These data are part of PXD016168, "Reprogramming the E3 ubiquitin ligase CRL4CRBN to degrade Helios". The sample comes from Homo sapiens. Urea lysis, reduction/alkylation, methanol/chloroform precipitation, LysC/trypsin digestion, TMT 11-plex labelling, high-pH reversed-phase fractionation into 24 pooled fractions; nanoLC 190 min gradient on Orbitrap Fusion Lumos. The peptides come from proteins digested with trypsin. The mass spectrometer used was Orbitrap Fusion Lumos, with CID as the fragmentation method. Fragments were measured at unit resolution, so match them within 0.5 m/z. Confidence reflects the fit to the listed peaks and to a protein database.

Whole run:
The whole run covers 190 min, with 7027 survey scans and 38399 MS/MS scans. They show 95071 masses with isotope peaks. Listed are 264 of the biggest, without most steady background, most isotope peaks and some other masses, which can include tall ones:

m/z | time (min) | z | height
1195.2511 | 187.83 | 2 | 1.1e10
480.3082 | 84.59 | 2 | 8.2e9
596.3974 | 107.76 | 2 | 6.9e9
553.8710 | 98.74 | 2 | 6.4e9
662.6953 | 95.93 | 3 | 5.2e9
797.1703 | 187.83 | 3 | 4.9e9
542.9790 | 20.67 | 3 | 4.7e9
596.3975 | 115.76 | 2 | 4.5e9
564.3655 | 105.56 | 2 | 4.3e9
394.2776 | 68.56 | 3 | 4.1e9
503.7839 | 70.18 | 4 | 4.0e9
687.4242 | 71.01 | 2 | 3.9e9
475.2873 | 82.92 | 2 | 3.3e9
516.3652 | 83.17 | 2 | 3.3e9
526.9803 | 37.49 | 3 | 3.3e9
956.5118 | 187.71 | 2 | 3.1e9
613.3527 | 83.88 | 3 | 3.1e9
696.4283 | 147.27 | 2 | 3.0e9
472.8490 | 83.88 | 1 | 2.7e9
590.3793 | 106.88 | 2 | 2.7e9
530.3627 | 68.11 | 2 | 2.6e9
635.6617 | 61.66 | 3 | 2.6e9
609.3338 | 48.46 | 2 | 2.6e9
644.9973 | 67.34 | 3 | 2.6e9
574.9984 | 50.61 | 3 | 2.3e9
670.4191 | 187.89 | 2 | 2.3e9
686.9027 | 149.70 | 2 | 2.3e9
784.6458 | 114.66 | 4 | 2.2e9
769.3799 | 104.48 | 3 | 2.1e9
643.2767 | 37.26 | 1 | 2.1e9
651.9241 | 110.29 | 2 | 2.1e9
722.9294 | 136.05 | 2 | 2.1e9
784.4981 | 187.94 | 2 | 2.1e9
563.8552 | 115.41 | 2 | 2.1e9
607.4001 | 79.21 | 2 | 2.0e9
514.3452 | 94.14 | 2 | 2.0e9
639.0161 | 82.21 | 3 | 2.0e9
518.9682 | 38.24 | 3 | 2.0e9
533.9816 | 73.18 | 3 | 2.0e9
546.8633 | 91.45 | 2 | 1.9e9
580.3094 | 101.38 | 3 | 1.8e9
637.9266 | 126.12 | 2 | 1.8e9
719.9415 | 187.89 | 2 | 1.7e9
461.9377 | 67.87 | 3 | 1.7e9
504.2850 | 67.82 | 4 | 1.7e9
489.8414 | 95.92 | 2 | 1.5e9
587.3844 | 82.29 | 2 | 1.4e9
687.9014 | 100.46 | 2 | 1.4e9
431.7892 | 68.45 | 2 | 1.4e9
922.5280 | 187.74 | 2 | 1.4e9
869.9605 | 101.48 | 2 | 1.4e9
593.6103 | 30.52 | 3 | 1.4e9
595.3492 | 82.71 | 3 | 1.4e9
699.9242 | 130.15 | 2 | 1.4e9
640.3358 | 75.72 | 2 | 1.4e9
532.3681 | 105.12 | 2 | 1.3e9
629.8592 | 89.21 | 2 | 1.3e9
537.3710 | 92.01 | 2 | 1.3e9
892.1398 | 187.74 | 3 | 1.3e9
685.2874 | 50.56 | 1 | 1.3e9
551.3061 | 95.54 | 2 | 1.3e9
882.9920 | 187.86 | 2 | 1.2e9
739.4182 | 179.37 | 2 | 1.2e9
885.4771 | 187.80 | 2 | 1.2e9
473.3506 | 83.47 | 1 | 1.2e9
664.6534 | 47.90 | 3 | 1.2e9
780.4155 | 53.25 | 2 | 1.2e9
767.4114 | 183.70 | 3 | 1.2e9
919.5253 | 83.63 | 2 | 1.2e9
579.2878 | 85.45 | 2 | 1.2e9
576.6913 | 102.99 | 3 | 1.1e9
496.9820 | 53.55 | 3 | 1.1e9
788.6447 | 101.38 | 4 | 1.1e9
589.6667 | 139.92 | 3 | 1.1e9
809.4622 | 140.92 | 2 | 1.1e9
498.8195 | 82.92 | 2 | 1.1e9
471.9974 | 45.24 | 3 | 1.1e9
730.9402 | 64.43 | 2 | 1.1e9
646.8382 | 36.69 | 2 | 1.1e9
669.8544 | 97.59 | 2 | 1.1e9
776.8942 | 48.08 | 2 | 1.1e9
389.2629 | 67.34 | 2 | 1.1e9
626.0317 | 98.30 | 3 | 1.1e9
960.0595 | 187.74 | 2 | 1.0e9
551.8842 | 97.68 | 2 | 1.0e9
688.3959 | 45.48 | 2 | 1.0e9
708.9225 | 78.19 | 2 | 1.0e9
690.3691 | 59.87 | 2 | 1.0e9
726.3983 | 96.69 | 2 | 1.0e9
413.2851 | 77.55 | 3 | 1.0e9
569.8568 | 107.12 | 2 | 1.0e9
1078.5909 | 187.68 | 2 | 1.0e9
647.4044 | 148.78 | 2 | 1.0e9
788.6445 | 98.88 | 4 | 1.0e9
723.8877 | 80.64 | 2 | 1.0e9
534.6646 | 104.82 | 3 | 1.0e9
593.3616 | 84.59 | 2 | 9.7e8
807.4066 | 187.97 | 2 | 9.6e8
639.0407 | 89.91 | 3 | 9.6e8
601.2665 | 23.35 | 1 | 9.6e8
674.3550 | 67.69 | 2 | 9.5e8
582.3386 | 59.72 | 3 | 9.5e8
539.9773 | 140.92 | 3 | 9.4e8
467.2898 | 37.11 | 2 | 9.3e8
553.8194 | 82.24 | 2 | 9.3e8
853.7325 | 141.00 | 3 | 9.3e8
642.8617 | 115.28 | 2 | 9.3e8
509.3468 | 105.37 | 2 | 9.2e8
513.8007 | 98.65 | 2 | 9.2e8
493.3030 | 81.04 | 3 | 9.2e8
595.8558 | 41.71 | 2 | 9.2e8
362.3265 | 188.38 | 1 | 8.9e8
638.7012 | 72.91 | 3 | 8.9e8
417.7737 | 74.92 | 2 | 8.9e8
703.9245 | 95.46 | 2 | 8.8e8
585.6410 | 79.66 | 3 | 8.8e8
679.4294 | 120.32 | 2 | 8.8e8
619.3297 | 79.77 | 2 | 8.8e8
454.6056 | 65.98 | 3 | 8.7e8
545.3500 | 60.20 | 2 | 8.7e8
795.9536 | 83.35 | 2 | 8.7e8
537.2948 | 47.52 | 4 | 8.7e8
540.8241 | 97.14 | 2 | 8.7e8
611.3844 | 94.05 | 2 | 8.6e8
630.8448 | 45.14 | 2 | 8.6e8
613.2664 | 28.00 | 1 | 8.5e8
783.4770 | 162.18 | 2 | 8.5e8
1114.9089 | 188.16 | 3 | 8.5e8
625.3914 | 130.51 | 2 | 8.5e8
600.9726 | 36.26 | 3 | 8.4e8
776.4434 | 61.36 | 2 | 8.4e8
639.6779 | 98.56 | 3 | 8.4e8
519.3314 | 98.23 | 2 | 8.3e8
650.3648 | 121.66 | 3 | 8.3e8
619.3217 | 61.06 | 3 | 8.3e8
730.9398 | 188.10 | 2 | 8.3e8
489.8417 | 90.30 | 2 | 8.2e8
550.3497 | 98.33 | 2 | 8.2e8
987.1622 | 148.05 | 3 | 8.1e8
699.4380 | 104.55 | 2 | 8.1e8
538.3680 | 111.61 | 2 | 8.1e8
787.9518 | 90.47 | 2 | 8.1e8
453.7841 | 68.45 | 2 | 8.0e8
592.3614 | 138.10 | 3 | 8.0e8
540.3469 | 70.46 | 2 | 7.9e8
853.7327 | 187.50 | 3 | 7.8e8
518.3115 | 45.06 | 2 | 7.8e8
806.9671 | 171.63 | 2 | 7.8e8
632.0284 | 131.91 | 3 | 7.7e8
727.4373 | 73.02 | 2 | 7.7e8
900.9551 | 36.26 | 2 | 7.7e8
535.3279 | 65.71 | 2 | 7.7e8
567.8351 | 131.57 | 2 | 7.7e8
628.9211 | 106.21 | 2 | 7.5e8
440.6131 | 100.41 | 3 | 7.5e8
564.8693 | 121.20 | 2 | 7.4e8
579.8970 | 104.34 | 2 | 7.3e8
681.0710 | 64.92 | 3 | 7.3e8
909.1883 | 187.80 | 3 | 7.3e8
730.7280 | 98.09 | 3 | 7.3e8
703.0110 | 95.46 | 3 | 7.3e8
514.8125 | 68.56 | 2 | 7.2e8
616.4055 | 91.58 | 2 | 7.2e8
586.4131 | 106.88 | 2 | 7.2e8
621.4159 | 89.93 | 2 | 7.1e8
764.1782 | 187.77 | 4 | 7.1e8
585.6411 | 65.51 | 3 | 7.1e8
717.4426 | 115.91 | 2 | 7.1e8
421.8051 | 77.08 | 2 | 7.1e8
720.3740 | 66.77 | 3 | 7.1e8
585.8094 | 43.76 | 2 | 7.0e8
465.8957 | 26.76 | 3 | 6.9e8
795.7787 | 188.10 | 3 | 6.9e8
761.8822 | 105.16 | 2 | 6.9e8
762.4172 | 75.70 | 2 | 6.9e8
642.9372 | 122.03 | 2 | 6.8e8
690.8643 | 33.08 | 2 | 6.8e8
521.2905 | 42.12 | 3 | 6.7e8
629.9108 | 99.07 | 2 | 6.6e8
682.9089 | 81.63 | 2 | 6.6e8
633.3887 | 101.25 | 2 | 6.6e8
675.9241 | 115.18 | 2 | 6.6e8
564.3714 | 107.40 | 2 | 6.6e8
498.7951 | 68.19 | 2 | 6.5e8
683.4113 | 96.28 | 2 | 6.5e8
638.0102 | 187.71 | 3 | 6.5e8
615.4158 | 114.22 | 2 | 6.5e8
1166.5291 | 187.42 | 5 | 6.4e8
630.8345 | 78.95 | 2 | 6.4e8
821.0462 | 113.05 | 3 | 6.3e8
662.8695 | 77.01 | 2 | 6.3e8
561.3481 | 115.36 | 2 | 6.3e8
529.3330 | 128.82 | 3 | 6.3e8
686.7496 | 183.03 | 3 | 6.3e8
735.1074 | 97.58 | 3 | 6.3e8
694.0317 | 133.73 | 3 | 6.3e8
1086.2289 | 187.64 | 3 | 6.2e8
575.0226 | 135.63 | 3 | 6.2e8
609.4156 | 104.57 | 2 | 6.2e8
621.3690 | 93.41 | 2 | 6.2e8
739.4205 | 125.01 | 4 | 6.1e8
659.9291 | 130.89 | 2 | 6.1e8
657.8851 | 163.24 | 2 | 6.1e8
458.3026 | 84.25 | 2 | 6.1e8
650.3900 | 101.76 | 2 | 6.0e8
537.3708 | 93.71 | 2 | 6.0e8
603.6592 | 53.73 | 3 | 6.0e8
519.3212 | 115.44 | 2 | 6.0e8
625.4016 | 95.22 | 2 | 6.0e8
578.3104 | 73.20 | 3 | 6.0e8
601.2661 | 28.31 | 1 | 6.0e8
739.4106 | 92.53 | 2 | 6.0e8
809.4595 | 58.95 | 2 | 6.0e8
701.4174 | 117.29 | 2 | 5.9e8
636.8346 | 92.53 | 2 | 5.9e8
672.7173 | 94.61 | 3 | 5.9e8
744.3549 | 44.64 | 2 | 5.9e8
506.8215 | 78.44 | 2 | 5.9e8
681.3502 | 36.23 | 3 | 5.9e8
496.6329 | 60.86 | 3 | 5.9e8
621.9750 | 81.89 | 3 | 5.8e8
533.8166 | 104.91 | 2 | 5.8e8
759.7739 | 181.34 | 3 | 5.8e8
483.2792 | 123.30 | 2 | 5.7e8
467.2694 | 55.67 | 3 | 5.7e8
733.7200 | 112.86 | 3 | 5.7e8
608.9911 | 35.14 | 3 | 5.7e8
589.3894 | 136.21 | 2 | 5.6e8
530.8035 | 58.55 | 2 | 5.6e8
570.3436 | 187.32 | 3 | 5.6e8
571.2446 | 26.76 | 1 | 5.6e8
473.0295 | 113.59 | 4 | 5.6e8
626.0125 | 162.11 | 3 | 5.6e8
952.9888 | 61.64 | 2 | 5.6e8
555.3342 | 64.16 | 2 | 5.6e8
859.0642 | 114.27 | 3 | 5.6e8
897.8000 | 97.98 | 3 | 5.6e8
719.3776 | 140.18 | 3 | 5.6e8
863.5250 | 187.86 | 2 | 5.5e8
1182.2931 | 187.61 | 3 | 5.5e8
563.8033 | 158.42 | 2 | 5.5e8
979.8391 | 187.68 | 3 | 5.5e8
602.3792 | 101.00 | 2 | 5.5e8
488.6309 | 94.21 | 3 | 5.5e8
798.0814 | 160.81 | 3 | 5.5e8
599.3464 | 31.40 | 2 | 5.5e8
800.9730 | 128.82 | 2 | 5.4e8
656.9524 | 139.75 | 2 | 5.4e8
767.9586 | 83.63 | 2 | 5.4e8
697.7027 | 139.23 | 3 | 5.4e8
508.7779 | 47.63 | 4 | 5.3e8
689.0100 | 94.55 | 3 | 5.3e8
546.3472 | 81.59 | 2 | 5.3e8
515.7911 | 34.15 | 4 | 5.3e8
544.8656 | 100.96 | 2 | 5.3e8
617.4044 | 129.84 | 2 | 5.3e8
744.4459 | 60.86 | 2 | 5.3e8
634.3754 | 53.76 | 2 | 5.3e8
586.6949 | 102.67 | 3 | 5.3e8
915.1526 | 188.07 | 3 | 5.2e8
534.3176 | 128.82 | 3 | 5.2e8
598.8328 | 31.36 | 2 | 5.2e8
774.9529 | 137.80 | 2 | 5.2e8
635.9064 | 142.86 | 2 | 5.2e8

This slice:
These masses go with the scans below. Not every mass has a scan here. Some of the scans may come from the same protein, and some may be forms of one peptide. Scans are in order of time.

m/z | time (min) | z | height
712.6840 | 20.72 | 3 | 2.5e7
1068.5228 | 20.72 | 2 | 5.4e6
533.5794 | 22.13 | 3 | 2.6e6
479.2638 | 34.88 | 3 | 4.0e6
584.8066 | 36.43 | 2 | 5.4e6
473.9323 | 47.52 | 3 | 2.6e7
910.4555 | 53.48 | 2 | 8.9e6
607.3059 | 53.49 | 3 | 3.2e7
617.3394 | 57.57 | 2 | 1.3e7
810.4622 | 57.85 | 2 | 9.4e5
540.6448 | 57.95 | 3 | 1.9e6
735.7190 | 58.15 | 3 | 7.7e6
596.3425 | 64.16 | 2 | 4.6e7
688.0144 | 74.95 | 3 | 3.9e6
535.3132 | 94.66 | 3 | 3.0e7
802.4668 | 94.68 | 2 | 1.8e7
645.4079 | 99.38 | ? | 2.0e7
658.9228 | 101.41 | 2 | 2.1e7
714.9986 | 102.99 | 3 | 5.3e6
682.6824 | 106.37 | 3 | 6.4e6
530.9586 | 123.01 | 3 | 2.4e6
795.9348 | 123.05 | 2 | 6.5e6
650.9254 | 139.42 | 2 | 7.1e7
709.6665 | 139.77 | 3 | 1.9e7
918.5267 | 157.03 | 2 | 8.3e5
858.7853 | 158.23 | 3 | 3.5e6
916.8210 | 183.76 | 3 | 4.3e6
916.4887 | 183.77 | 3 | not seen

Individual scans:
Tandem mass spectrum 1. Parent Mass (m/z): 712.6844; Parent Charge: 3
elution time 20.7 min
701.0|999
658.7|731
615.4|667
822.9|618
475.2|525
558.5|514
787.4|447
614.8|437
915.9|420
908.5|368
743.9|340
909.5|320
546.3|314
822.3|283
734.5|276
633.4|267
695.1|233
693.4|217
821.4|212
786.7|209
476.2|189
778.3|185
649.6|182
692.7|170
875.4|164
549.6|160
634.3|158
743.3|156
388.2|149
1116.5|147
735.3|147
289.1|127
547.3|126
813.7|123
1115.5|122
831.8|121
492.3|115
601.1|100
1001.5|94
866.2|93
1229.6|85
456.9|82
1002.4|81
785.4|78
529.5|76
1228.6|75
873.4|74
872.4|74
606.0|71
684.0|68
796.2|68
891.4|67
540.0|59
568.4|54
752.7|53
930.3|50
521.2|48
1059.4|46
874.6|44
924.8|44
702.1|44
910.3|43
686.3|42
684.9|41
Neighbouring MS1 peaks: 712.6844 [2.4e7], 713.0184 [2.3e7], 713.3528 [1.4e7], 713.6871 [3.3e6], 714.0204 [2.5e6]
Possible identities:
1) [TMT6plex]-PQDDSGTAGGISSTSASVNR (0.99)
Assignments:
- 289.1: y2
- 388.2: y3
- 475.2: y4
- 476.2: y4 M+1
- 540.0: y11²⁺
- 546.3: y5
- 547.3: y5 M+1
- 558.5: b10²⁺
- 568.4: y12²⁺
- 606.0: b11-H2O²⁺
- 614.8: b11²⁺
- 633.4: y6
- 658.7: b12²⁺
- 734.5: y7
- 735.3: y7 M+1
- 743.3: b14-H2O²⁺
- 821.4: y8
- 822.3: b16-H2O²⁺
- 831.8: b16²⁺
- 891.4: y9-NH3
- 908.5: y9
- 930.3: b7
- 1001.5: b8
- 1115.5: b10
- 1228.6: b11

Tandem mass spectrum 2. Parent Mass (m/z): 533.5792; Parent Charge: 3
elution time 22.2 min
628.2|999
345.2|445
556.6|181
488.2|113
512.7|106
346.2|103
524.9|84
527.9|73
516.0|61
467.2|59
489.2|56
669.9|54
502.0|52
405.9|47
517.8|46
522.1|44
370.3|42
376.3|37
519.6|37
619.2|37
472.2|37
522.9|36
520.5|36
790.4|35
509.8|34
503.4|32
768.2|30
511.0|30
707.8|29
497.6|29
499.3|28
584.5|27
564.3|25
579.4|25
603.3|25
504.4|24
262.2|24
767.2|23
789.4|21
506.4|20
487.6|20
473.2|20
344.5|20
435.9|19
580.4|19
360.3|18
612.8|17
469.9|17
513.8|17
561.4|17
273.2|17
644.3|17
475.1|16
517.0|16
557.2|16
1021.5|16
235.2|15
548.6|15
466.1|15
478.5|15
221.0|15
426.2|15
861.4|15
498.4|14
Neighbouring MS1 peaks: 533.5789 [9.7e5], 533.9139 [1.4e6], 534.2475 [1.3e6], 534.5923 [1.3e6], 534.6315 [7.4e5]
Possible identities:
1) [TMT6plex]-DPHC[Carbamidomethyl]AWDPESR (0.98)
Assignments:
- 262.2: y2
- 345.2: b1
- 370.3: b4²⁺
- 405.9: b5²⁺
- 488.2: y4
- 556.6: b7²⁺
- 603.3: y5
- 628.2: y10²⁺
- 789.4: y6

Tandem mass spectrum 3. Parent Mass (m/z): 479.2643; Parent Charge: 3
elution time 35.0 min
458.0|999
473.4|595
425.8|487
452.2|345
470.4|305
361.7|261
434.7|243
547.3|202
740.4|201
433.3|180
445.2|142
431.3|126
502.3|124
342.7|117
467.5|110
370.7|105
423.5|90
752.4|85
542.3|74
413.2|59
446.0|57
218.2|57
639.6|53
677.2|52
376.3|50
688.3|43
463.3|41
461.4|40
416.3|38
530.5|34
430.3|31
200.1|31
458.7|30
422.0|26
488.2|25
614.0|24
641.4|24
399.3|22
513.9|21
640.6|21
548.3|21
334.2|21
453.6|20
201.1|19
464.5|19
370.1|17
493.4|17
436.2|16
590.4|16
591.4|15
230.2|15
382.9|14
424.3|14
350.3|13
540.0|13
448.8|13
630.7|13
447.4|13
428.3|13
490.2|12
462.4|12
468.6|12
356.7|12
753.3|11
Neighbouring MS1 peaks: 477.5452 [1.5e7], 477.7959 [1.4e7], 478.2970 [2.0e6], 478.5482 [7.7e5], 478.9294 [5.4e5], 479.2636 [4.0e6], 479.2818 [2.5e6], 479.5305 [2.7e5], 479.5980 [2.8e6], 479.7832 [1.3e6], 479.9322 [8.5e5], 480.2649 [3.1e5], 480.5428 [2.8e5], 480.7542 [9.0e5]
Possible identities:
1) [TMT6plex]-LM[Oxidation]FDHNGK[TMT6plex] (0.98)
Assignments:
- 342.7: y4²⁺
- 376.3: y1
- 416.3: y2-NH3
- 433.3: y2
- 445.2: b5²⁺
- 473.4: prec-H2O³⁺
- 502.3: b6²⁺
- 547.3: y3 or y7²⁺
- 752.4: b4
- 753.3: b4 M+1

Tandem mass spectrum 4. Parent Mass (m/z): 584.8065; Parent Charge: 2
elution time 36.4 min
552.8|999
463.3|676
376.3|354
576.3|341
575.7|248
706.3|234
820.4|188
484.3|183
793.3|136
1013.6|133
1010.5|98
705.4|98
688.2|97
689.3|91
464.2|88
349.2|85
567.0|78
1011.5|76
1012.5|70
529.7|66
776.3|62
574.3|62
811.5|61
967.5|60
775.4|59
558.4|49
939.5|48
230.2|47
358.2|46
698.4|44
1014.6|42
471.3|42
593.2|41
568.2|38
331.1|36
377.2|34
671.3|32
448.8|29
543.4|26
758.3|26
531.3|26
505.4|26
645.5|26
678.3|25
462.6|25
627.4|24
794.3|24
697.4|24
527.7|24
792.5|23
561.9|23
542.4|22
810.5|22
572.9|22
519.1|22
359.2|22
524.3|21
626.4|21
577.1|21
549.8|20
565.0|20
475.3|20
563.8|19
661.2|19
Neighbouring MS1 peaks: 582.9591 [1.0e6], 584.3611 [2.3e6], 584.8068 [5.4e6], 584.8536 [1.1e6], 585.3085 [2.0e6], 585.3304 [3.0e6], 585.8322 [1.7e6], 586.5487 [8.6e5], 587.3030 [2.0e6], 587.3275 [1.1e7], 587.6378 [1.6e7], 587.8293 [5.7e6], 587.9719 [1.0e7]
Possible identities:
1) NSFDELSK[TMT6plex] (0.99)
Assignments:
- 331.1: b3-H2O
- 349.2: b3
- 358.2: y1-H2O
- 376.3: y1
- 377.2: y1 M+1
- 463.3: y2
- 484.3: y6²⁺
- 527.7: y7²⁺
- 558.4: y3-H2O
- 575.7: prec-H2O²⁺
- 576.3: y3
- 593.2: b5
- 678.3: a6
- 688.2: b6-H2O
- 705.4: y4
- 706.3: b6
- 775.4: b7-H2O
- 776.3: b7-NH3
- 793.3: b7
- 794.3: b7 M+1
- 820.4: y5
- 967.5: y6

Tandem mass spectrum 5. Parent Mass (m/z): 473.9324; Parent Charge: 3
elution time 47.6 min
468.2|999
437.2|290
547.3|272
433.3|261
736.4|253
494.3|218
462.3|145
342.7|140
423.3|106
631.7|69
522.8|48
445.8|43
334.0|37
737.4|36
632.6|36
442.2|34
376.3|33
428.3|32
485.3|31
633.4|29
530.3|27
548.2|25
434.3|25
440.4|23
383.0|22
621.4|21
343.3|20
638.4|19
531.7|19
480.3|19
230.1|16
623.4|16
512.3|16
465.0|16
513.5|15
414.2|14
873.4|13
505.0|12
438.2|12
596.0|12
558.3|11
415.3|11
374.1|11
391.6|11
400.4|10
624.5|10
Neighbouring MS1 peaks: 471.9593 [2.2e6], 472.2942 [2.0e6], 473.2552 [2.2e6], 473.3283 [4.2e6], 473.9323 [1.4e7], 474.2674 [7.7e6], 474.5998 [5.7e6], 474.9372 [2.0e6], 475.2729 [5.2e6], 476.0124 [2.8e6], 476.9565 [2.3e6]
Against scan 3, the neutral mass is about 16.00 Da lighter. The peaks in common include that scan's y1, y2 and y4²⁺. Shifted by that mass, divided by the ion's charge: scan 3's b4 to 736.4, b5²⁺ to 437.2, b6²⁺ to 494.3.
Possible identities:
1) [TMT6plex]-LMFDHNGK[TMT6plex] (0.99)
Assignments:
- 342.7: y4²⁺
- 343.3: b1
- 376.3: y1
- 428.3: b5-H2O²⁺
- 433.3: y2
- 434.3: y2 M+1
- 437.2: b5²⁺
- 468.2: prec-H2O³⁺
- 485.3: b6-H2O²⁺
- 494.3: b6²⁺
- 522.8: b7²⁺
- 547.3: y3
- 548.2: y3 M+1
- 621.4: b3
- 736.4: b4
- 737.4: b4 M+1

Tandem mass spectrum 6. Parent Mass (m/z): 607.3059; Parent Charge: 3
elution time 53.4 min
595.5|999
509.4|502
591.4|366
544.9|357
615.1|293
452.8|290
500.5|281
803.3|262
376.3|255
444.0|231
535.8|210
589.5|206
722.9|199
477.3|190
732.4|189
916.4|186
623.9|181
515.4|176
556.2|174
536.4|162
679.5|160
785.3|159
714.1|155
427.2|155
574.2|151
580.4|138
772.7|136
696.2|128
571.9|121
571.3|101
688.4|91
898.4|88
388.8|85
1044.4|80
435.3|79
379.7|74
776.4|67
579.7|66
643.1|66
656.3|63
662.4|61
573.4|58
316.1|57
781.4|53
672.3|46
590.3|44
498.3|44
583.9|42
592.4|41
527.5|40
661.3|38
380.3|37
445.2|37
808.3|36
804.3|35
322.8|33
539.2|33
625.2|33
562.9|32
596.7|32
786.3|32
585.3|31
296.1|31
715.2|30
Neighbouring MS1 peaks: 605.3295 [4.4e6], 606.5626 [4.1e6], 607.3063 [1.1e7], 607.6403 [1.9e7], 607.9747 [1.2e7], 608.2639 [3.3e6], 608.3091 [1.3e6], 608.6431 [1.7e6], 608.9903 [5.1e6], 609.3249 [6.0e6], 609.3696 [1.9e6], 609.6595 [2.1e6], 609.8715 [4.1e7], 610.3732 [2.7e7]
Possible identities:
1) EEWESAALQNANTK[TMT6plex] (0.99)
Assignments:
- 376.3: y1
- 388.8: y5²⁺
- 427.2: b3-H2O
- 452.8: y6²⁺
- 477.3: y2
- 509.4: y7²⁺
- 535.8: y8-H2O²⁺
- 544.9: y8²⁺
- 556.2: b4-H2O
- 573.4: y3-H2O
- 574.2: b4
- 579.7: b10²⁺
- 580.4: y9²⁺
- 591.4: y3
- 592.4: y3 M+1
- 623.9: y10²⁺
- 661.3: b5
- 662.4: y4
- 672.3: b12²⁺
- 679.5: y11-H2O²⁺
- 688.4: y11²⁺
- 722.9: b13²⁺
- 732.4: b6
- 776.4: y5
- 781.4: y12²⁺
- 785.3: b7-H2O
- 786.3: b7-H2O M+1
- 803.3: b7
- 804.3: b7 M+1
- 898.4: b8-H2O
- 916.4: b8
- 1044.4: b9

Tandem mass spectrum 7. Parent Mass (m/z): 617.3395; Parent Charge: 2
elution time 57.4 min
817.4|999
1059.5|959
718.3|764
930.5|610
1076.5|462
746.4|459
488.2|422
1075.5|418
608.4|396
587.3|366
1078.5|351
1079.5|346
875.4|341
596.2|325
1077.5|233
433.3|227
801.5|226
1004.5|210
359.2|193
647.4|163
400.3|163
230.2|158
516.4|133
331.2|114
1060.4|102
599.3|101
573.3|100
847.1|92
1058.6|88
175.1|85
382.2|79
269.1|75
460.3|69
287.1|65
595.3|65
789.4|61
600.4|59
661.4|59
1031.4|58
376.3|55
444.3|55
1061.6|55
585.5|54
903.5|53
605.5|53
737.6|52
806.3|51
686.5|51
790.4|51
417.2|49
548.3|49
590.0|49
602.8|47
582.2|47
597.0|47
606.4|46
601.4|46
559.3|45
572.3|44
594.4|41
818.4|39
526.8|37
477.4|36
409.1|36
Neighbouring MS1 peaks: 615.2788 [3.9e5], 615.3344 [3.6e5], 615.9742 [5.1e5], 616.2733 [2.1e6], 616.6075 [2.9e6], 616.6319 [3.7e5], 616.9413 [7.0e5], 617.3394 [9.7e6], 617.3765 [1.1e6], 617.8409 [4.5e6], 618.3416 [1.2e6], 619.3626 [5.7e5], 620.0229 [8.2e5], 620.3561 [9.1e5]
Possible identities:
1) [TMT6plex]-EEVMVLER (0.99)
Assignments:
- 175.1: y1
- 287.1: y2-NH3
- 331.2: a1
- 359.2: b1
- 400.3: y3-NH3
- 417.2: y3
- 460.3: a2
- 488.2: b2
- 516.4: y4
- 559.3: a3
- 587.3: b3
- 608.4: prec-H2O²⁺
- 647.4: y5
- 718.3: b4
- 746.4: y6
- 789.4: a5
- 817.4: b5
- 818.4: b5 M+1
- 875.4: y7
- 930.5: b6
- 1059.5: b7
- 1060.4: b7 M+1

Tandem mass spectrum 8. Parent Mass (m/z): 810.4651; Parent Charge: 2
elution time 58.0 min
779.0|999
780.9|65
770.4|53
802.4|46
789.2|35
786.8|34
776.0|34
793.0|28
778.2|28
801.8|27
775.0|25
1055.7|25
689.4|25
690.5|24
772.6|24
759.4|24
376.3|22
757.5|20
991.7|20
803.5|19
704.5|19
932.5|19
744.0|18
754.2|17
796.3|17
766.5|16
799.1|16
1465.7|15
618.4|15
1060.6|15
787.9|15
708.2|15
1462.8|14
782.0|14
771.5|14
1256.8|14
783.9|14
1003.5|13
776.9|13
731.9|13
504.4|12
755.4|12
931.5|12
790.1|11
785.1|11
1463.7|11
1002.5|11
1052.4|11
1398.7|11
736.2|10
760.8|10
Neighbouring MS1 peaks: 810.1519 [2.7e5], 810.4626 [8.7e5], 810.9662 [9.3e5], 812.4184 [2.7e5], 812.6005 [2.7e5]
Possible identities:
1) [TMT6plex]-AM[Oxidation]LQEIANQK[TMT6plex] (0.90)
Assignments:
- 376.3: y1
- 802.4: y5
- 803.5: y5 M+1

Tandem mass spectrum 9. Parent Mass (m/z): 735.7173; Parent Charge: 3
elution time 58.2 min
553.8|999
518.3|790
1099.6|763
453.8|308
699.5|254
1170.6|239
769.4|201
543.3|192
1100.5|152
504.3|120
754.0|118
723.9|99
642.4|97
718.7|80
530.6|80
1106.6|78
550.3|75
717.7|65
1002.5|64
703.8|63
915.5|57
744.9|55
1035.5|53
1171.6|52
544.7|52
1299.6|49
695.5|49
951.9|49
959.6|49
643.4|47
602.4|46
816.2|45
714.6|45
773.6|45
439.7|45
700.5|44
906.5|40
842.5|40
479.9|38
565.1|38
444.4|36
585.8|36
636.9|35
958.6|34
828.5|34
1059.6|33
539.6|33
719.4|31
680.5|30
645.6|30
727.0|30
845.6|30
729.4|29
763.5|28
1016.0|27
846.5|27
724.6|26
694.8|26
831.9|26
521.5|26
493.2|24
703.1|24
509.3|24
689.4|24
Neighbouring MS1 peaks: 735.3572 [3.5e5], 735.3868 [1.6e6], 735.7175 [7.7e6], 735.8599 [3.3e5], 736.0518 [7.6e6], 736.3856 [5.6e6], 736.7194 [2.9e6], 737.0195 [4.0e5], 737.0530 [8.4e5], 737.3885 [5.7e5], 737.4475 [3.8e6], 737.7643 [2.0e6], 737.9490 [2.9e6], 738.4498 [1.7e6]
Possible identities:
1) [TMT6plex]-DVVPEHEAPSSEPSLNLR (0.99)
Assignments:
- 444.4: b2
- 453.8: b6²⁺
- 518.3: b7²⁺
- 543.3: b3
- 550.3: y10²⁺
- 553.8: b8²⁺
- 585.8: y11²⁺
- 689.4: b11²⁺
- 699.5: y6
- 700.5: y6 M+1
- 718.7: y13²⁺
- 754.0: b12²⁺
- 769.4: b5
- 828.5: y7
- 831.9: y15²⁺
- 906.5: b6
- 915.5: y8
- 959.6: b16²⁺
- 1002.5: y9
- 1016.0: b17²⁺
- 1035.5: b7
- 1099.6: y10
- 1100.5: y10 M+1
- 1106.6: b8
- 1170.6: y11
- 1171.6: y11 M+1
- 1299.6: y12

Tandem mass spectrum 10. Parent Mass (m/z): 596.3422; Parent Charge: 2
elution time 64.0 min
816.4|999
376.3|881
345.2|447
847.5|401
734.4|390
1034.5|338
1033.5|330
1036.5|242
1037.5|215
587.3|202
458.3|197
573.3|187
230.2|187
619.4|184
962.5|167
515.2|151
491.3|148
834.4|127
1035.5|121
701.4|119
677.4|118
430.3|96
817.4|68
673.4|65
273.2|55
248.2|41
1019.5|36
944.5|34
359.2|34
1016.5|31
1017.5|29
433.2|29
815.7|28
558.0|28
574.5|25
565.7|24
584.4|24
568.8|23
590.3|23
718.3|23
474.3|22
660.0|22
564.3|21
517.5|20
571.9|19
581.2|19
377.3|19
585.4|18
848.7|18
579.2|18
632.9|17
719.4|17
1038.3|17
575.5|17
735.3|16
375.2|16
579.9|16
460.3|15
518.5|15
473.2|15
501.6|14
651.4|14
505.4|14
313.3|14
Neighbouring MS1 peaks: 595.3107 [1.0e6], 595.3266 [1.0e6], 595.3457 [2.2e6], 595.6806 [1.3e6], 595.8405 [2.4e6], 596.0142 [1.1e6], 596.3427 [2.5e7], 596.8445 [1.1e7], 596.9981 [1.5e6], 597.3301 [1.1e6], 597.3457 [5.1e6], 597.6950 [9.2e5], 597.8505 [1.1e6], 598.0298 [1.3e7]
Possible identities:
1) [TMT6plex]-FPMELGIR (0.95)
Assignments:
- 230.2: y4²⁺
- 345.2: y3
- 458.3: y4
- 474.3: b2
- 701.4: y6-NH3
- 718.3: y6
- 734.4: b4
- 735.3: b4 M+1
- 847.5: b5

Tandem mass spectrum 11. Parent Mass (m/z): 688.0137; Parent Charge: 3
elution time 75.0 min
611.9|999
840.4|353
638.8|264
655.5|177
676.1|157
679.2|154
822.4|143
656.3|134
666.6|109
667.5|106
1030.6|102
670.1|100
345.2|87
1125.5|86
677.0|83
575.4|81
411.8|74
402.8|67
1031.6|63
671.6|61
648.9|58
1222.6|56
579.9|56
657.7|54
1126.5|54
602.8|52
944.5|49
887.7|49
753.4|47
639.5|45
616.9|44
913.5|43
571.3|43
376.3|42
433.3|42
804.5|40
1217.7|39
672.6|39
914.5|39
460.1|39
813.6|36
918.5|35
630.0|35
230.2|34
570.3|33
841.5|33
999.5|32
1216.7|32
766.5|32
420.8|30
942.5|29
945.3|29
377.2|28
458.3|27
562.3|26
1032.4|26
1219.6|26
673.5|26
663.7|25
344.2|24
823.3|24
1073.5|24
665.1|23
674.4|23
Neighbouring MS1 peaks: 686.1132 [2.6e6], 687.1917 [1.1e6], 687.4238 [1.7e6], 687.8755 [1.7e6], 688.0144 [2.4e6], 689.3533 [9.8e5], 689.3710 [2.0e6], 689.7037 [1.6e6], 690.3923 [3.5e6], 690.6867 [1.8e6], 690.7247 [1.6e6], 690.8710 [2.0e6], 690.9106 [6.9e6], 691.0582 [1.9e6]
Possible identities:
1) [TMT6plex]-PHTTSSPPDM[Oxidation]SPFFLR (0.99)
Assignments:
- 420.8: b6²⁺
- 575.4: b9²⁺
- 611.9: y10²⁺
- 648.9: b10²⁺
- 655.5: y11²⁺
- 679.2: y5
- 753.4: b5
- 766.5: y6
- 822.4: b6-H2O
- 823.3: b6-H2O M+1
- 840.4: b6
- 841.5: b6 M+1
- 913.5: y7
- 944.5: b15²⁺
- 1125.5: y9
- 1126.5: y9 M+1
- 1222.6: y10

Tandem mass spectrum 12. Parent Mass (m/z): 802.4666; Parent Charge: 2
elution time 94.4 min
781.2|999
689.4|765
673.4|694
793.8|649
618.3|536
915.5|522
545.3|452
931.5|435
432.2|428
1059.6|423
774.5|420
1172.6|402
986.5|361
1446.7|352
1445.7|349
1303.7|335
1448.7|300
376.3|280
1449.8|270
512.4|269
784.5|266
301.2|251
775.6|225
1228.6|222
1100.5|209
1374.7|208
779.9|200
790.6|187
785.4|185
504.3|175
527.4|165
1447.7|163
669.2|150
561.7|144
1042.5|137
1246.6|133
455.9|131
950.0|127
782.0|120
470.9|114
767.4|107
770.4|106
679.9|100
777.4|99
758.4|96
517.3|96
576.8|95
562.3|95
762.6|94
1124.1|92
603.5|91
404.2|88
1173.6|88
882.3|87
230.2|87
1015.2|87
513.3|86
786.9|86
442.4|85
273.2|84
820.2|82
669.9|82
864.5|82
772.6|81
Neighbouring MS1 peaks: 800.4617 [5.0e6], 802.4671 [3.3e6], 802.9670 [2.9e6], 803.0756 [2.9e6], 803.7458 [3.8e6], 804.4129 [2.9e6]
Possible identities:
1) [TMT6plex]-AMLQEIANQK[TMT6plex] (0.99)
Assignments:
- 273.2: a1
- 301.2: b1
- 376.3: y1
- 404.2: a2
- 432.2: b2
- 504.3: y2
- 517.3: a3
- 545.3: b3
- 618.3: y3
- 673.4: b4
- 689.4: y4
- 784.5: b5-H2O or y5-H2O
- 793.8: prec-H2O²⁺
- 915.5: b6
- 931.5: y6
- 986.5: b7
- 1042.5: y7-NH3
- 1059.6: y7
- 1100.5: b8
- 1172.6: y8
- 1173.6: y8 M+1
- 1228.6: b9
- 1303.7: y9

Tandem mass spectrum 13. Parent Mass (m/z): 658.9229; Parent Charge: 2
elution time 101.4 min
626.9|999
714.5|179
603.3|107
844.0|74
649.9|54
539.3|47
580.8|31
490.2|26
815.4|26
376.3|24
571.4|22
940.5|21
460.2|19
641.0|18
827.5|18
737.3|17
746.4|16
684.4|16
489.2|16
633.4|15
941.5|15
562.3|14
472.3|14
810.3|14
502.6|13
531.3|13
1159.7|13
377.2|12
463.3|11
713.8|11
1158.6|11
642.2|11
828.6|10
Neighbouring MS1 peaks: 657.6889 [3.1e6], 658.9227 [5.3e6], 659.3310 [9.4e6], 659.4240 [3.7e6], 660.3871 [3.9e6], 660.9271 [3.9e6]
Possible identities:
1) [TMT6plex]-M[Oxidation]LIPQLK[TMT6plex] (0.99)
Assignments:
- 376.3: y1
- 490.2: b2
- 603.3: b3
- 649.9: prec-H2O²⁺
- 714.5: y4
- 940.5: y6

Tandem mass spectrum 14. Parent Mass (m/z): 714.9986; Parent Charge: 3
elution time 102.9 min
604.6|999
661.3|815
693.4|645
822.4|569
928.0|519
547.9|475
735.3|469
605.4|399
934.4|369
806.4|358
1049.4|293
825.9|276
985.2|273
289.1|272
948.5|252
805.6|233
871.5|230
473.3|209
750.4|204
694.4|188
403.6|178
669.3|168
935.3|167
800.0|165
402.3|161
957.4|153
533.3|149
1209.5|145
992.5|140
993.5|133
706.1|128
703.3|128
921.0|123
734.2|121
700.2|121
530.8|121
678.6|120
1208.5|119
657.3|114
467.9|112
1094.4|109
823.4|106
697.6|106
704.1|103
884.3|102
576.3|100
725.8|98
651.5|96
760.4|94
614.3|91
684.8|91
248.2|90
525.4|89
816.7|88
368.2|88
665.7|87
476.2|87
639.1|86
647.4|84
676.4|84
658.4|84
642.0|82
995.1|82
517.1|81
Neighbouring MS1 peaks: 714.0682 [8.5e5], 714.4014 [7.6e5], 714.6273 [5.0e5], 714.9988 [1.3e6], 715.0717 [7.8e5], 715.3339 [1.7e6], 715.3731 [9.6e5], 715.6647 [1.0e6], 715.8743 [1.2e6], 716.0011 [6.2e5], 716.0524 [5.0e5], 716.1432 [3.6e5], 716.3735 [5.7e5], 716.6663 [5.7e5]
Possible identities:
1) [TMT6plex]-M[Oxidation]AGVMAQC[Carbamidomethyl]GGLEC[Carbamidomethyl]MLNR (0.65)
2) [TMT6plex]-MAGVM[Oxidation]AQC[Carbamidomethyl]GGLEC[Carbamidomethyl]MLNR (0.35)
These differ only in where the modification sits.
Assignments under the best match:
- 289.1: y2
- 402.3: y3
- 525.4: y9²⁺
- 533.3: y4
- 547.9: b8²⁺
- 576.3: b9²⁺ or a4
- 604.6: b10²⁺
- 661.3: b11²⁺
- 669.3: y11²⁺
- 693.4: y5
- 694.4: y5 M+1
- 725.8: b12²⁺
- 735.3: b5
- 806.4: b6
- 822.4: y6
- 823.4: y6 M+1
- 871.5: b14²⁺
- 928.0: b15²⁺
- 934.4: b7
- 985.2: b16²⁺
- 992.5: y8
- 1049.4: y9
- 1094.4: b8
- 1208.5: b10
- 1209.5: y10

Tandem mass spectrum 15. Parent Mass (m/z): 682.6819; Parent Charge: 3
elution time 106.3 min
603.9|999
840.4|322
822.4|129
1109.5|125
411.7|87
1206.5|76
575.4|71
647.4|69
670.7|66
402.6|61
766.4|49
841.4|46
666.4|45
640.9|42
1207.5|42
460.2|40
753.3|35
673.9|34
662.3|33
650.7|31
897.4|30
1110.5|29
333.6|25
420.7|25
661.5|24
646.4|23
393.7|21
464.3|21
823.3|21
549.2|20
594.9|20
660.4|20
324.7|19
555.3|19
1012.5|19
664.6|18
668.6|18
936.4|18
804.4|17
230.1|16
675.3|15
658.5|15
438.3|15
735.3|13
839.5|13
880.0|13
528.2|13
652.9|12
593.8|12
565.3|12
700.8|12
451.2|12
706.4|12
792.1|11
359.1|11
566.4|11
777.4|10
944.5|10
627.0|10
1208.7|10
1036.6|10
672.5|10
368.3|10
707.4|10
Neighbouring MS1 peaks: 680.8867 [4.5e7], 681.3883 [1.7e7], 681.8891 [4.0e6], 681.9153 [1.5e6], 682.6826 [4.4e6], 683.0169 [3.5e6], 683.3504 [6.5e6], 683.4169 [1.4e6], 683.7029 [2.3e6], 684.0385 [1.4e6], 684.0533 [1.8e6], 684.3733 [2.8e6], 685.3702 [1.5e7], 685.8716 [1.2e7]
Compared with scan 11, the neutral mass is about 16.00 Da lighter. The peaks in common include scan 11's b5, b6, b6²⁺, b9²⁺ and y6. Shifted by that mass, divided by the ion's charge: scan 11's b10²⁺ to 640.9, y7 to 897.4, y9 to 1109.5, y10 to 1206.5, y10²⁺ to 603.9.
Possible identities:
1) [TMT6plex]-PHTTSSPPDMSPFFLR (0.99)
Assignments:
- 333.6: b4²⁺
- 411.7: b6-H2O²⁺
- 420.7: b6²⁺
- 464.3: b2
- 575.4: b9²⁺
- 594.9: y10-H2O²⁺
- 603.9: y10²⁺
- 640.9: b10²⁺
- 647.4: y11²⁺
- 662.3: y5-NH3
- 666.4: b4
- 753.3: b5
- 766.4: y6
- 822.4: b6-H2O
- 823.3: b6-H2O M+1
- 840.4: b6
- 841.4: b6 M+1
- 897.4: y7
- 1012.5: y8
- 1109.5: y9
- 1110.5: y9 M+1
- 1206.5: y10
- 1207.5: y10 M+1

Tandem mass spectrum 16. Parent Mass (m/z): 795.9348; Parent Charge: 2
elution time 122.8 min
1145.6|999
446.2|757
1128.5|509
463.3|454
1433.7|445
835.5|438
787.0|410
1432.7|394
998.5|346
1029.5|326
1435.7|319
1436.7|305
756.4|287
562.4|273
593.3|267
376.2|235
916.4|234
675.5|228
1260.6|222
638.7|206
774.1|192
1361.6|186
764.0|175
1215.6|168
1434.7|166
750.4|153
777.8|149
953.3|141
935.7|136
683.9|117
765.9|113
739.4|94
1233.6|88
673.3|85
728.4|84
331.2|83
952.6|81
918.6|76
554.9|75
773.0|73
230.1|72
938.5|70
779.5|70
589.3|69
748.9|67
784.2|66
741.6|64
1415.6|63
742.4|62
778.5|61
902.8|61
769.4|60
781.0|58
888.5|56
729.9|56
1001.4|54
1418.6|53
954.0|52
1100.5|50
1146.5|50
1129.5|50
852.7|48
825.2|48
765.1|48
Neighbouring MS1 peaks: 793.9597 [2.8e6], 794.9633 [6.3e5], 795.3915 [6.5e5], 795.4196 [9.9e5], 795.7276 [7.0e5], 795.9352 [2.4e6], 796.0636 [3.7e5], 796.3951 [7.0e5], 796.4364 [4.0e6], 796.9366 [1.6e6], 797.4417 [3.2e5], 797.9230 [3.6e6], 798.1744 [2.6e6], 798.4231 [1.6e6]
Possible identities:
1) [TMT6plex]-TDFYC[Carbamidomethyl]LVSK[TMT6plex] (0.99)
Assignments:
- 331.2: b1
- 376.2: y1
- 446.2: b2
- 463.3: y2
- 562.4: y3
- 593.3: b3
- 675.5: y4
- 756.4: b4
- 787.0: prec-H2O²⁺
- 835.5: y5
- 888.5: a5
- 916.4: b5
- 998.5: y6
- 1001.4: a6
- 1029.5: b6
- 1100.5: a7
- 1128.5: b7
- 1129.5: b7 M+1
- 1145.6: y7
- 1146.5: y7 M+1
- 1215.6: b8
- 1260.6: y8

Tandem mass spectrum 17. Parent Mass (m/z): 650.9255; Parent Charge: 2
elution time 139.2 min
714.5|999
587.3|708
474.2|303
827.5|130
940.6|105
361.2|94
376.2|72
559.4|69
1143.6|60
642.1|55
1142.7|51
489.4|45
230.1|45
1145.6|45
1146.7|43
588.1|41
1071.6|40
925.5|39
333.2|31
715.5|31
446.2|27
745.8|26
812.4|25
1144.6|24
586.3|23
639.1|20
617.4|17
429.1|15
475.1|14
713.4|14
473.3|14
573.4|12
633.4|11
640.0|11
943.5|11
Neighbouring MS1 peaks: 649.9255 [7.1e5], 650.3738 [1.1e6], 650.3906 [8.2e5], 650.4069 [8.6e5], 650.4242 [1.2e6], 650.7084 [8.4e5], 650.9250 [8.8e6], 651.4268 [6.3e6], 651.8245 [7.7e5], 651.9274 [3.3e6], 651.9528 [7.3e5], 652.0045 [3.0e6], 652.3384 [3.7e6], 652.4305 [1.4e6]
Against scan 13, this peptide measures about 15.99 Da lighter. Recurring here: that scan's y1, y4 and y6. Shifted by that mass: that scan's b2 to 474.2, b3 to 587.3.
Possible identities:
1) [TMT6plex]-MLIPQLK[TMT6plex] (0.99)
Assignments:
- 333.2: a1
- 361.2: b1
- 376.2: y1
- 446.2: a2
- 474.2: b2
- 475.1: b2 M+1
- 489.4: y2
- 559.4: a3
- 587.3: b3
- 588.1: b3 M+1
- 617.4: y3
- 642.1: prec-H2O²⁺
- 714.5: y4
- 715.5: y4 M+1
- 812.4: b5
- 827.5: y5
- 925.5: b6
- 940.6: y6

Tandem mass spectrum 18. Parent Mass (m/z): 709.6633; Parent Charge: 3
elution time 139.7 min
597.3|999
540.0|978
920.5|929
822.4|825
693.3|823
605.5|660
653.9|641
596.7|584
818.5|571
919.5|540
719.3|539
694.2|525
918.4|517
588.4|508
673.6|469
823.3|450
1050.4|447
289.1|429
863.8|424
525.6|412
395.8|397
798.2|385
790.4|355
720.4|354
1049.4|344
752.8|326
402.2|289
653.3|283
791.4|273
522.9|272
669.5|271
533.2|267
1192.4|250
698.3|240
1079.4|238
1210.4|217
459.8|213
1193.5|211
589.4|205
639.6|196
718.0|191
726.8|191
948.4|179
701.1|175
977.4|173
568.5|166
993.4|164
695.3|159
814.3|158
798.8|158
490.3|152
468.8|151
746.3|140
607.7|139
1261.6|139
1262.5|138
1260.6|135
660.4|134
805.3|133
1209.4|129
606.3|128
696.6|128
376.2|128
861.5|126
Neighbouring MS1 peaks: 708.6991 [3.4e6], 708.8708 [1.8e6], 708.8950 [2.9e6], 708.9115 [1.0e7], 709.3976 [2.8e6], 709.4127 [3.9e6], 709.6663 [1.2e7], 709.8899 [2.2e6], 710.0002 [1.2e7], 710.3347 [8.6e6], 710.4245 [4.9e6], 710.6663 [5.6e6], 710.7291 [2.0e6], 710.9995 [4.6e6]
Possible identities:
1) [TMT6plex]-MAGVMAQC[Carbamidomethyl]GGLEC[Carbamidomethyl]MLNR (0.99)
Assignments:
- 289.1: y2
- 402.2: y3
- 525.6: y9²⁺
- 533.2: y4
- 540.0: b8²⁺
- 568.5: b9²⁺
- 588.4: b4
- 589.4: b4 M+1
- 596.7: b10²⁺
- 605.5: y10²⁺
- 653.3: b11²⁺
- 660.4: y11-H2O²⁺
- 669.5: y11²⁺
- 693.3: y5
- 718.0: b12²⁺
- 719.3: b5
- 790.4: b6
- 798.2: b13²⁺
- 805.3: y6-NH3
- 822.4: y6
- 823.3: y6 M+1
- 863.8: b14²⁺
- 918.4: b7
- 1049.4: y9
- 1192.4: b10 or y10-NH3
- 1209.4: y10

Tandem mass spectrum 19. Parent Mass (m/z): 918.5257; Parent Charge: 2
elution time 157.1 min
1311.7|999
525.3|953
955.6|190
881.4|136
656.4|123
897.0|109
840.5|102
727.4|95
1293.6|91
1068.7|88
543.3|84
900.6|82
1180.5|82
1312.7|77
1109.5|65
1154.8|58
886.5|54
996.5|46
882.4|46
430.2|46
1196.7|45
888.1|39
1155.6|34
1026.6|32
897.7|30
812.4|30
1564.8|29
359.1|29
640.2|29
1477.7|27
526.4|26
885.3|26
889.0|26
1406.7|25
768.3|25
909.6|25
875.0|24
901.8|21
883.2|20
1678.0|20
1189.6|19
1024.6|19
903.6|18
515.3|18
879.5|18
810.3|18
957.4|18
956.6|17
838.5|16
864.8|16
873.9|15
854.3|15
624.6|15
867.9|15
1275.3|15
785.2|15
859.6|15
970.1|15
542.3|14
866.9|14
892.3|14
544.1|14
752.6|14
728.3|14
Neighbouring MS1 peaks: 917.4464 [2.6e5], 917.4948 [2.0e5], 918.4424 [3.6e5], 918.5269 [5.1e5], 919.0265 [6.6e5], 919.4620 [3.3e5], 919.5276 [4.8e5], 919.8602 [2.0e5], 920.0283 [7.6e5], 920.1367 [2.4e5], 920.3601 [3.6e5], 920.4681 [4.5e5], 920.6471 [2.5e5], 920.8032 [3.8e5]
Possible identities:
1) [TMT6plex]-EAILALDIQDPGVPR (0.99)
Assignments:
- 359.1: b1
- 430.2: b2
- 515.3: a3
- 525.3: y5
- 526.4: y5 M+1
- 543.3: b3
- 544.1: b3 M+1
- 640.2: y6
- 656.4: b4
- 727.4: b5
- 728.3: b5 M+1
- 768.3: y7
- 812.4: a6
- 840.5: b6
- 881.4: y8
- 882.4: y8 M+1
- 909.6: prec-H2O²⁺
- 955.6: b7
- 956.6: b7 M+1
- 996.5: y9
- 1068.7: b8
- 1109.5: y10
- 1180.5: y11
- 1196.7: b9
- 1293.6: y12
- 1311.7: b10
- 1312.7: b10 M+1
- 1406.7: y13
- 1477.7: y14
- 1564.8: b13

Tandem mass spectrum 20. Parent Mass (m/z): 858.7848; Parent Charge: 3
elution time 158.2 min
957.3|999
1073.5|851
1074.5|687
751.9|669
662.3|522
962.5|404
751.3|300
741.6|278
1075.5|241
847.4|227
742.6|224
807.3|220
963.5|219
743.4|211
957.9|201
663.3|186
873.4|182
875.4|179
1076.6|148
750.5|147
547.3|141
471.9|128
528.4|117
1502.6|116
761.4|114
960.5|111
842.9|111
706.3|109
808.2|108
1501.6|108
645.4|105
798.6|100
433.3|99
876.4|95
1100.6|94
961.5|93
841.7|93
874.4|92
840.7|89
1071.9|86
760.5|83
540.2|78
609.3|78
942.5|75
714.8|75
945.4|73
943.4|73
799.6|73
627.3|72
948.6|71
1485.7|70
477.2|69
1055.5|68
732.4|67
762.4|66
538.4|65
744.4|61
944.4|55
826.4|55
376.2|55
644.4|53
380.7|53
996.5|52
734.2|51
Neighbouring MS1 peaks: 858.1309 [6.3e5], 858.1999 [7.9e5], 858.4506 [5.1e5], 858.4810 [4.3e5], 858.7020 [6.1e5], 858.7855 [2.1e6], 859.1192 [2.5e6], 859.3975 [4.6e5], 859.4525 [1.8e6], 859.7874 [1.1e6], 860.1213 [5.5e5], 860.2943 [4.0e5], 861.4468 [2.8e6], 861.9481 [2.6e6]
Possible identities:
1) [TMT6plex]-SC[Carbamidomethyl]PWLSLPGNSAISNVDNGK[TMT6plex] (0.99)
Assignments:
- 376.2: y1
- 433.3: y2
- 477.2: b2
- 538.4: y8²⁺
- 547.3: y3
- 644.4: y4-H2O
- 645.4: y4-NH3
- 662.3: y4
- 663.3: y4 M+1
- 714.8: b11²⁺
- 732.4: a4
- 750.5: b12²⁺
- 751.3: y13²⁺
- 761.4: y5
- 762.4: y5 M+1
- 842.9: y15-NH3²⁺ or y15-H2O²⁺
- 873.4: b5
- 874.4: b5 M+1
- 875.4: y6
- 876.4: y6 M+1
- 942.5: b6-H2O
- 945.4: y7-NH3
- 957.3: b16²⁺
- 960.5: b6
- 962.5: y7
- 963.5: y7 M+1
- 1055.5: b7-H2O
- 1071.9: b18²⁺
- 1073.5: b7
- 1074.5: b7 M+1
- 1075.5: y8
- 1076.6: y8 M+1
- 1501.6: y13
- 1502.6: y13 M+1

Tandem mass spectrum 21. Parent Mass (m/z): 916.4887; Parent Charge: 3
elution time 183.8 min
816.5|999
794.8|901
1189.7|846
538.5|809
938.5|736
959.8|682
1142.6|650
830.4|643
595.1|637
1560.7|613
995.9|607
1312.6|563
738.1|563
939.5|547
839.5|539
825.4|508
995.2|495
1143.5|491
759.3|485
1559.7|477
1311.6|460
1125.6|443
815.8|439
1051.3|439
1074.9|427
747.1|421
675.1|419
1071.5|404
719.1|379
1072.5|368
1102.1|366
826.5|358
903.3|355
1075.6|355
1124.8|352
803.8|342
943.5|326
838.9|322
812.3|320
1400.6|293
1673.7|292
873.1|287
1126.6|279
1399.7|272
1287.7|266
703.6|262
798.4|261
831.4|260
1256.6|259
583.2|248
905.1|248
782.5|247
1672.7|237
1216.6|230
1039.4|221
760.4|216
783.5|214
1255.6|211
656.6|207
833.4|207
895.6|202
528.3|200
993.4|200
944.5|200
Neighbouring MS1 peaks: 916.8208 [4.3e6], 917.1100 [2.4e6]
Possible identities:
1) [TMT6plex]-SPNPSLLHLC[Carbamidomethyl]GSLAQLAC[Carbamidomethyl]VEPVR (0.99)
Assignments:
- 528.3: b3
- 538.5: b8²⁺
- 675.1: b10²⁺
- 703.6: b11²⁺
- 747.1: b12²⁺
- 759.3: y6
- 760.4: y6 M+1
- 803.8: b13²⁺
- 825.4: b6
- 830.4: y7
- 831.4: y7 M+1
- 838.9: b14²⁺
- 903.3: b15²⁺
- 938.5: b7
- 939.5: b7 M+1
- 943.5: y8
- 944.5: y8 M+1
- 959.8: b16²⁺
- 995.2: b17²⁺
- 1071.5: y9
- 1074.9: b18²⁺
- 1075.6: b8
- 1124.8: b19²⁺
- 1142.6: y10
- 1143.5: y10 M+1
- 1216.6: y22²⁺
- 1255.6: y11
- 1287.7: b22²⁺
- 1399.7: y13
- 1400.6: y13 M+1
- 1559.7: y14
- 1672.7: y15
- 1673.7: y15 M+1

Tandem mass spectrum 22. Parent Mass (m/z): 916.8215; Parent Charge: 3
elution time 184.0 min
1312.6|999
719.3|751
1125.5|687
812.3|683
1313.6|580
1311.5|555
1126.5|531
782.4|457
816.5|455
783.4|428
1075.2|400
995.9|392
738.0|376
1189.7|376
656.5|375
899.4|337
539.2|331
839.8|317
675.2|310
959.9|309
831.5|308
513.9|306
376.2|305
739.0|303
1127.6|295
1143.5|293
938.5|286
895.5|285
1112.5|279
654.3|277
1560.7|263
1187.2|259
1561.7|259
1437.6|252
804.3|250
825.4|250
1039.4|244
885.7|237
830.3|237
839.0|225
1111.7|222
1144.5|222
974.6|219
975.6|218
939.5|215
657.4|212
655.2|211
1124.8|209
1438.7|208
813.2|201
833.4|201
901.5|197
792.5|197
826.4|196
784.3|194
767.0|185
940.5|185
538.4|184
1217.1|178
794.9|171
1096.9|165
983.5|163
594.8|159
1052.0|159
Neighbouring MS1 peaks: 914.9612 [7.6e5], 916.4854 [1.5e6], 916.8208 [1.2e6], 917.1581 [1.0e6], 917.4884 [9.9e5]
Relative to scan 21, this peptide measures about 1.00 Da heavier. Shared peaks include that scan's b6, b7, b8²⁺, b10²⁺, b14²⁺, b16²⁺ and y7.
Possible identities:
1) [TMT6plex]-SPNPSLLHLC[Carbamidomethyl]GSLAQ[Deamidated]LAC[Carbamidomethyl]VEPVR (0.75)
2) [TMT6plex]-ALGTPNNEVWPEVESLQDYK[TMT6plex] via the M+1 peak (0.10)
Another sequence also explains some of the peaks.
Assignments under the best match:
- 538.4: b8²⁺
- 594.8: b9²⁺
- 675.2: b10²⁺
- 738.0: b12-H2O²⁺
- 794.9: b13-NH3²⁺ or b13-H2O²⁺
- 825.4: b6
- 830.3: y7
- 839.0: b14²⁺
- 938.5: b7
- 939.5: b7 M+1
- 959.9: b16²⁺
- 995.9: b17²⁺
- 1125.5: b19²⁺
- 1143.5: y10
- 1144.5: y10 M+1
- 1189.7: b20²⁺
- 1560.7: y14
- 1561.7: y14 M+1

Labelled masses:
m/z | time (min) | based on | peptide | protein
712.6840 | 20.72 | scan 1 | [TMT6plex]-PQDDSGTAGGISSTSASVNR | UBR4
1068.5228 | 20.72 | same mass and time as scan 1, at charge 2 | [TMT6plex]-PQDDSGTAGGISSTSASVNR | UBR4
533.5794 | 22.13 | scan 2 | [TMT6plex]-DPHC[Carbamidomethyl]AWDPESR | SEMA4A
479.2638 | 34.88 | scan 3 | [TMT6plex]-LM[Oxidation]FDHNGK[TMT6plex] | PMS2
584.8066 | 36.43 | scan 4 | NSFDELSK[TMT6plex] | UBR4
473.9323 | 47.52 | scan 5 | [TMT6plex]-LMFDHNGK[TMT6plex] | PMS2
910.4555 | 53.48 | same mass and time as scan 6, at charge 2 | EEWESAALQNANTK[TMT6plex] | UBR4
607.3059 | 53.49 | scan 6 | EEWESAALQNANTK[TMT6plex] | UBR4
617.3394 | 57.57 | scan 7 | [TMT6plex]-EEVMVLER | CCNK
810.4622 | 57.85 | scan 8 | [TMT6plex]-AM[Oxidation]LQEIANQK[TMT6plex] | SAP130
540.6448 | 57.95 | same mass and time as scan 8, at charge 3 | [TMT6plex]-AM[Oxidation]LQEIANQK[TMT6plex] | SAP130
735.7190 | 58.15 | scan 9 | [TMT6plex]-DVVPEHEAPSSEPSLNLR | YME1L1 (or a close relative)
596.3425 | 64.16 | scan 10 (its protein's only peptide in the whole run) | [TMT6plex]-FPMELGIR | EFHB (rests on one peptide)
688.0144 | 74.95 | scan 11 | [TMT6plex]-PHTTSSPPDM[Oxidation]SPFFLR | UBR4
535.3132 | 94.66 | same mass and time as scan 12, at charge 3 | [TMT6plex]-AMLQEIANQK[TMT6plex] | SAP130
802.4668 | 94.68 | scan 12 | [TMT6plex]-AMLQEIANQK[TMT6plex] | SAP130
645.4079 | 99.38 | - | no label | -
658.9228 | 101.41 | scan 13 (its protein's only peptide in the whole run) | [TMT6plex]-M[Oxidation]LIPQLK[TMT6plex] | MED29 (rests on one peptide)
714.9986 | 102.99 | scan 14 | [TMT6plex]-M[Oxidation]AGVMAQC[Carbamidomethyl]GGLEC[Carbamidomethyl]MLNR (site uncertain) | UBR4
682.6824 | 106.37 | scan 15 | [TMT6plex]-PHTTSSPPDMSPFFLR | UBR4
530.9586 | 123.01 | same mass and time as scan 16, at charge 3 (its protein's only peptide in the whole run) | [TMT6plex]-TDFYC[Carbamidomethyl]LVSK[TMT6plex] | SIGIRR (rests on one peptide)
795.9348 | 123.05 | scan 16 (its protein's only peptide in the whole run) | [TMT6plex]-TDFYC[Carbamidomethyl]LVSK[TMT6plex] | SIGIRR (rests on one peptide)
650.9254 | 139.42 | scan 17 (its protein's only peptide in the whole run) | [TMT6plex]-MLIPQLK[TMT6plex] | MED29 (rests on one peptide)
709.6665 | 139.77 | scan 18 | [TMT6plex]-MAGVMAQC[Carbamidomethyl]GGLEC[Carbamidomethyl]MLNR | UBR4
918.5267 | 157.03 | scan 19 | [TMT6plex]-EAILALDIQDPGVPR | SEMA4A
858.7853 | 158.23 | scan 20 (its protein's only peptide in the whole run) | [TMT6plex]-SC[Carbamidomethyl]PWLSLPGNSAISNVDNGK[TMT6plex] | PRR14L (rests on one peptide)
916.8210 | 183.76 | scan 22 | [TMT6plex]-SPNPSLLHLC[Carbamidomethyl]GSLAQ[Deamidated]LAC[Carbamidomethyl]VEPVR (uncertain) | UBR4, if the peptide is right
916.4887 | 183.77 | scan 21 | [TMT6plex]-SPNPSLLHLC[Carbamidomethyl]GSLAQLAC[Carbamidomethyl]VEPVR | UBR4

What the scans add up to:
- Scans 1, 4, 6, 11, 14, 15, 18 and 21: 6 peptides of E3 ubiquitin-protein ligase UBR4 (UBR4, Q5T4S7). These scans cover residues 1441-1463, 3127-3142, 3775-3794, 3809-3816, 4475-4491 and 4902-4915 of its 5183 residues. Scan 22 may belong here too.
- Scans 2 and 19: 2 peptides of Semaphorin-4A (SEMA4A, Q9H3S1). These scans cover residues 82-96 and 511-521 of its 761 residues.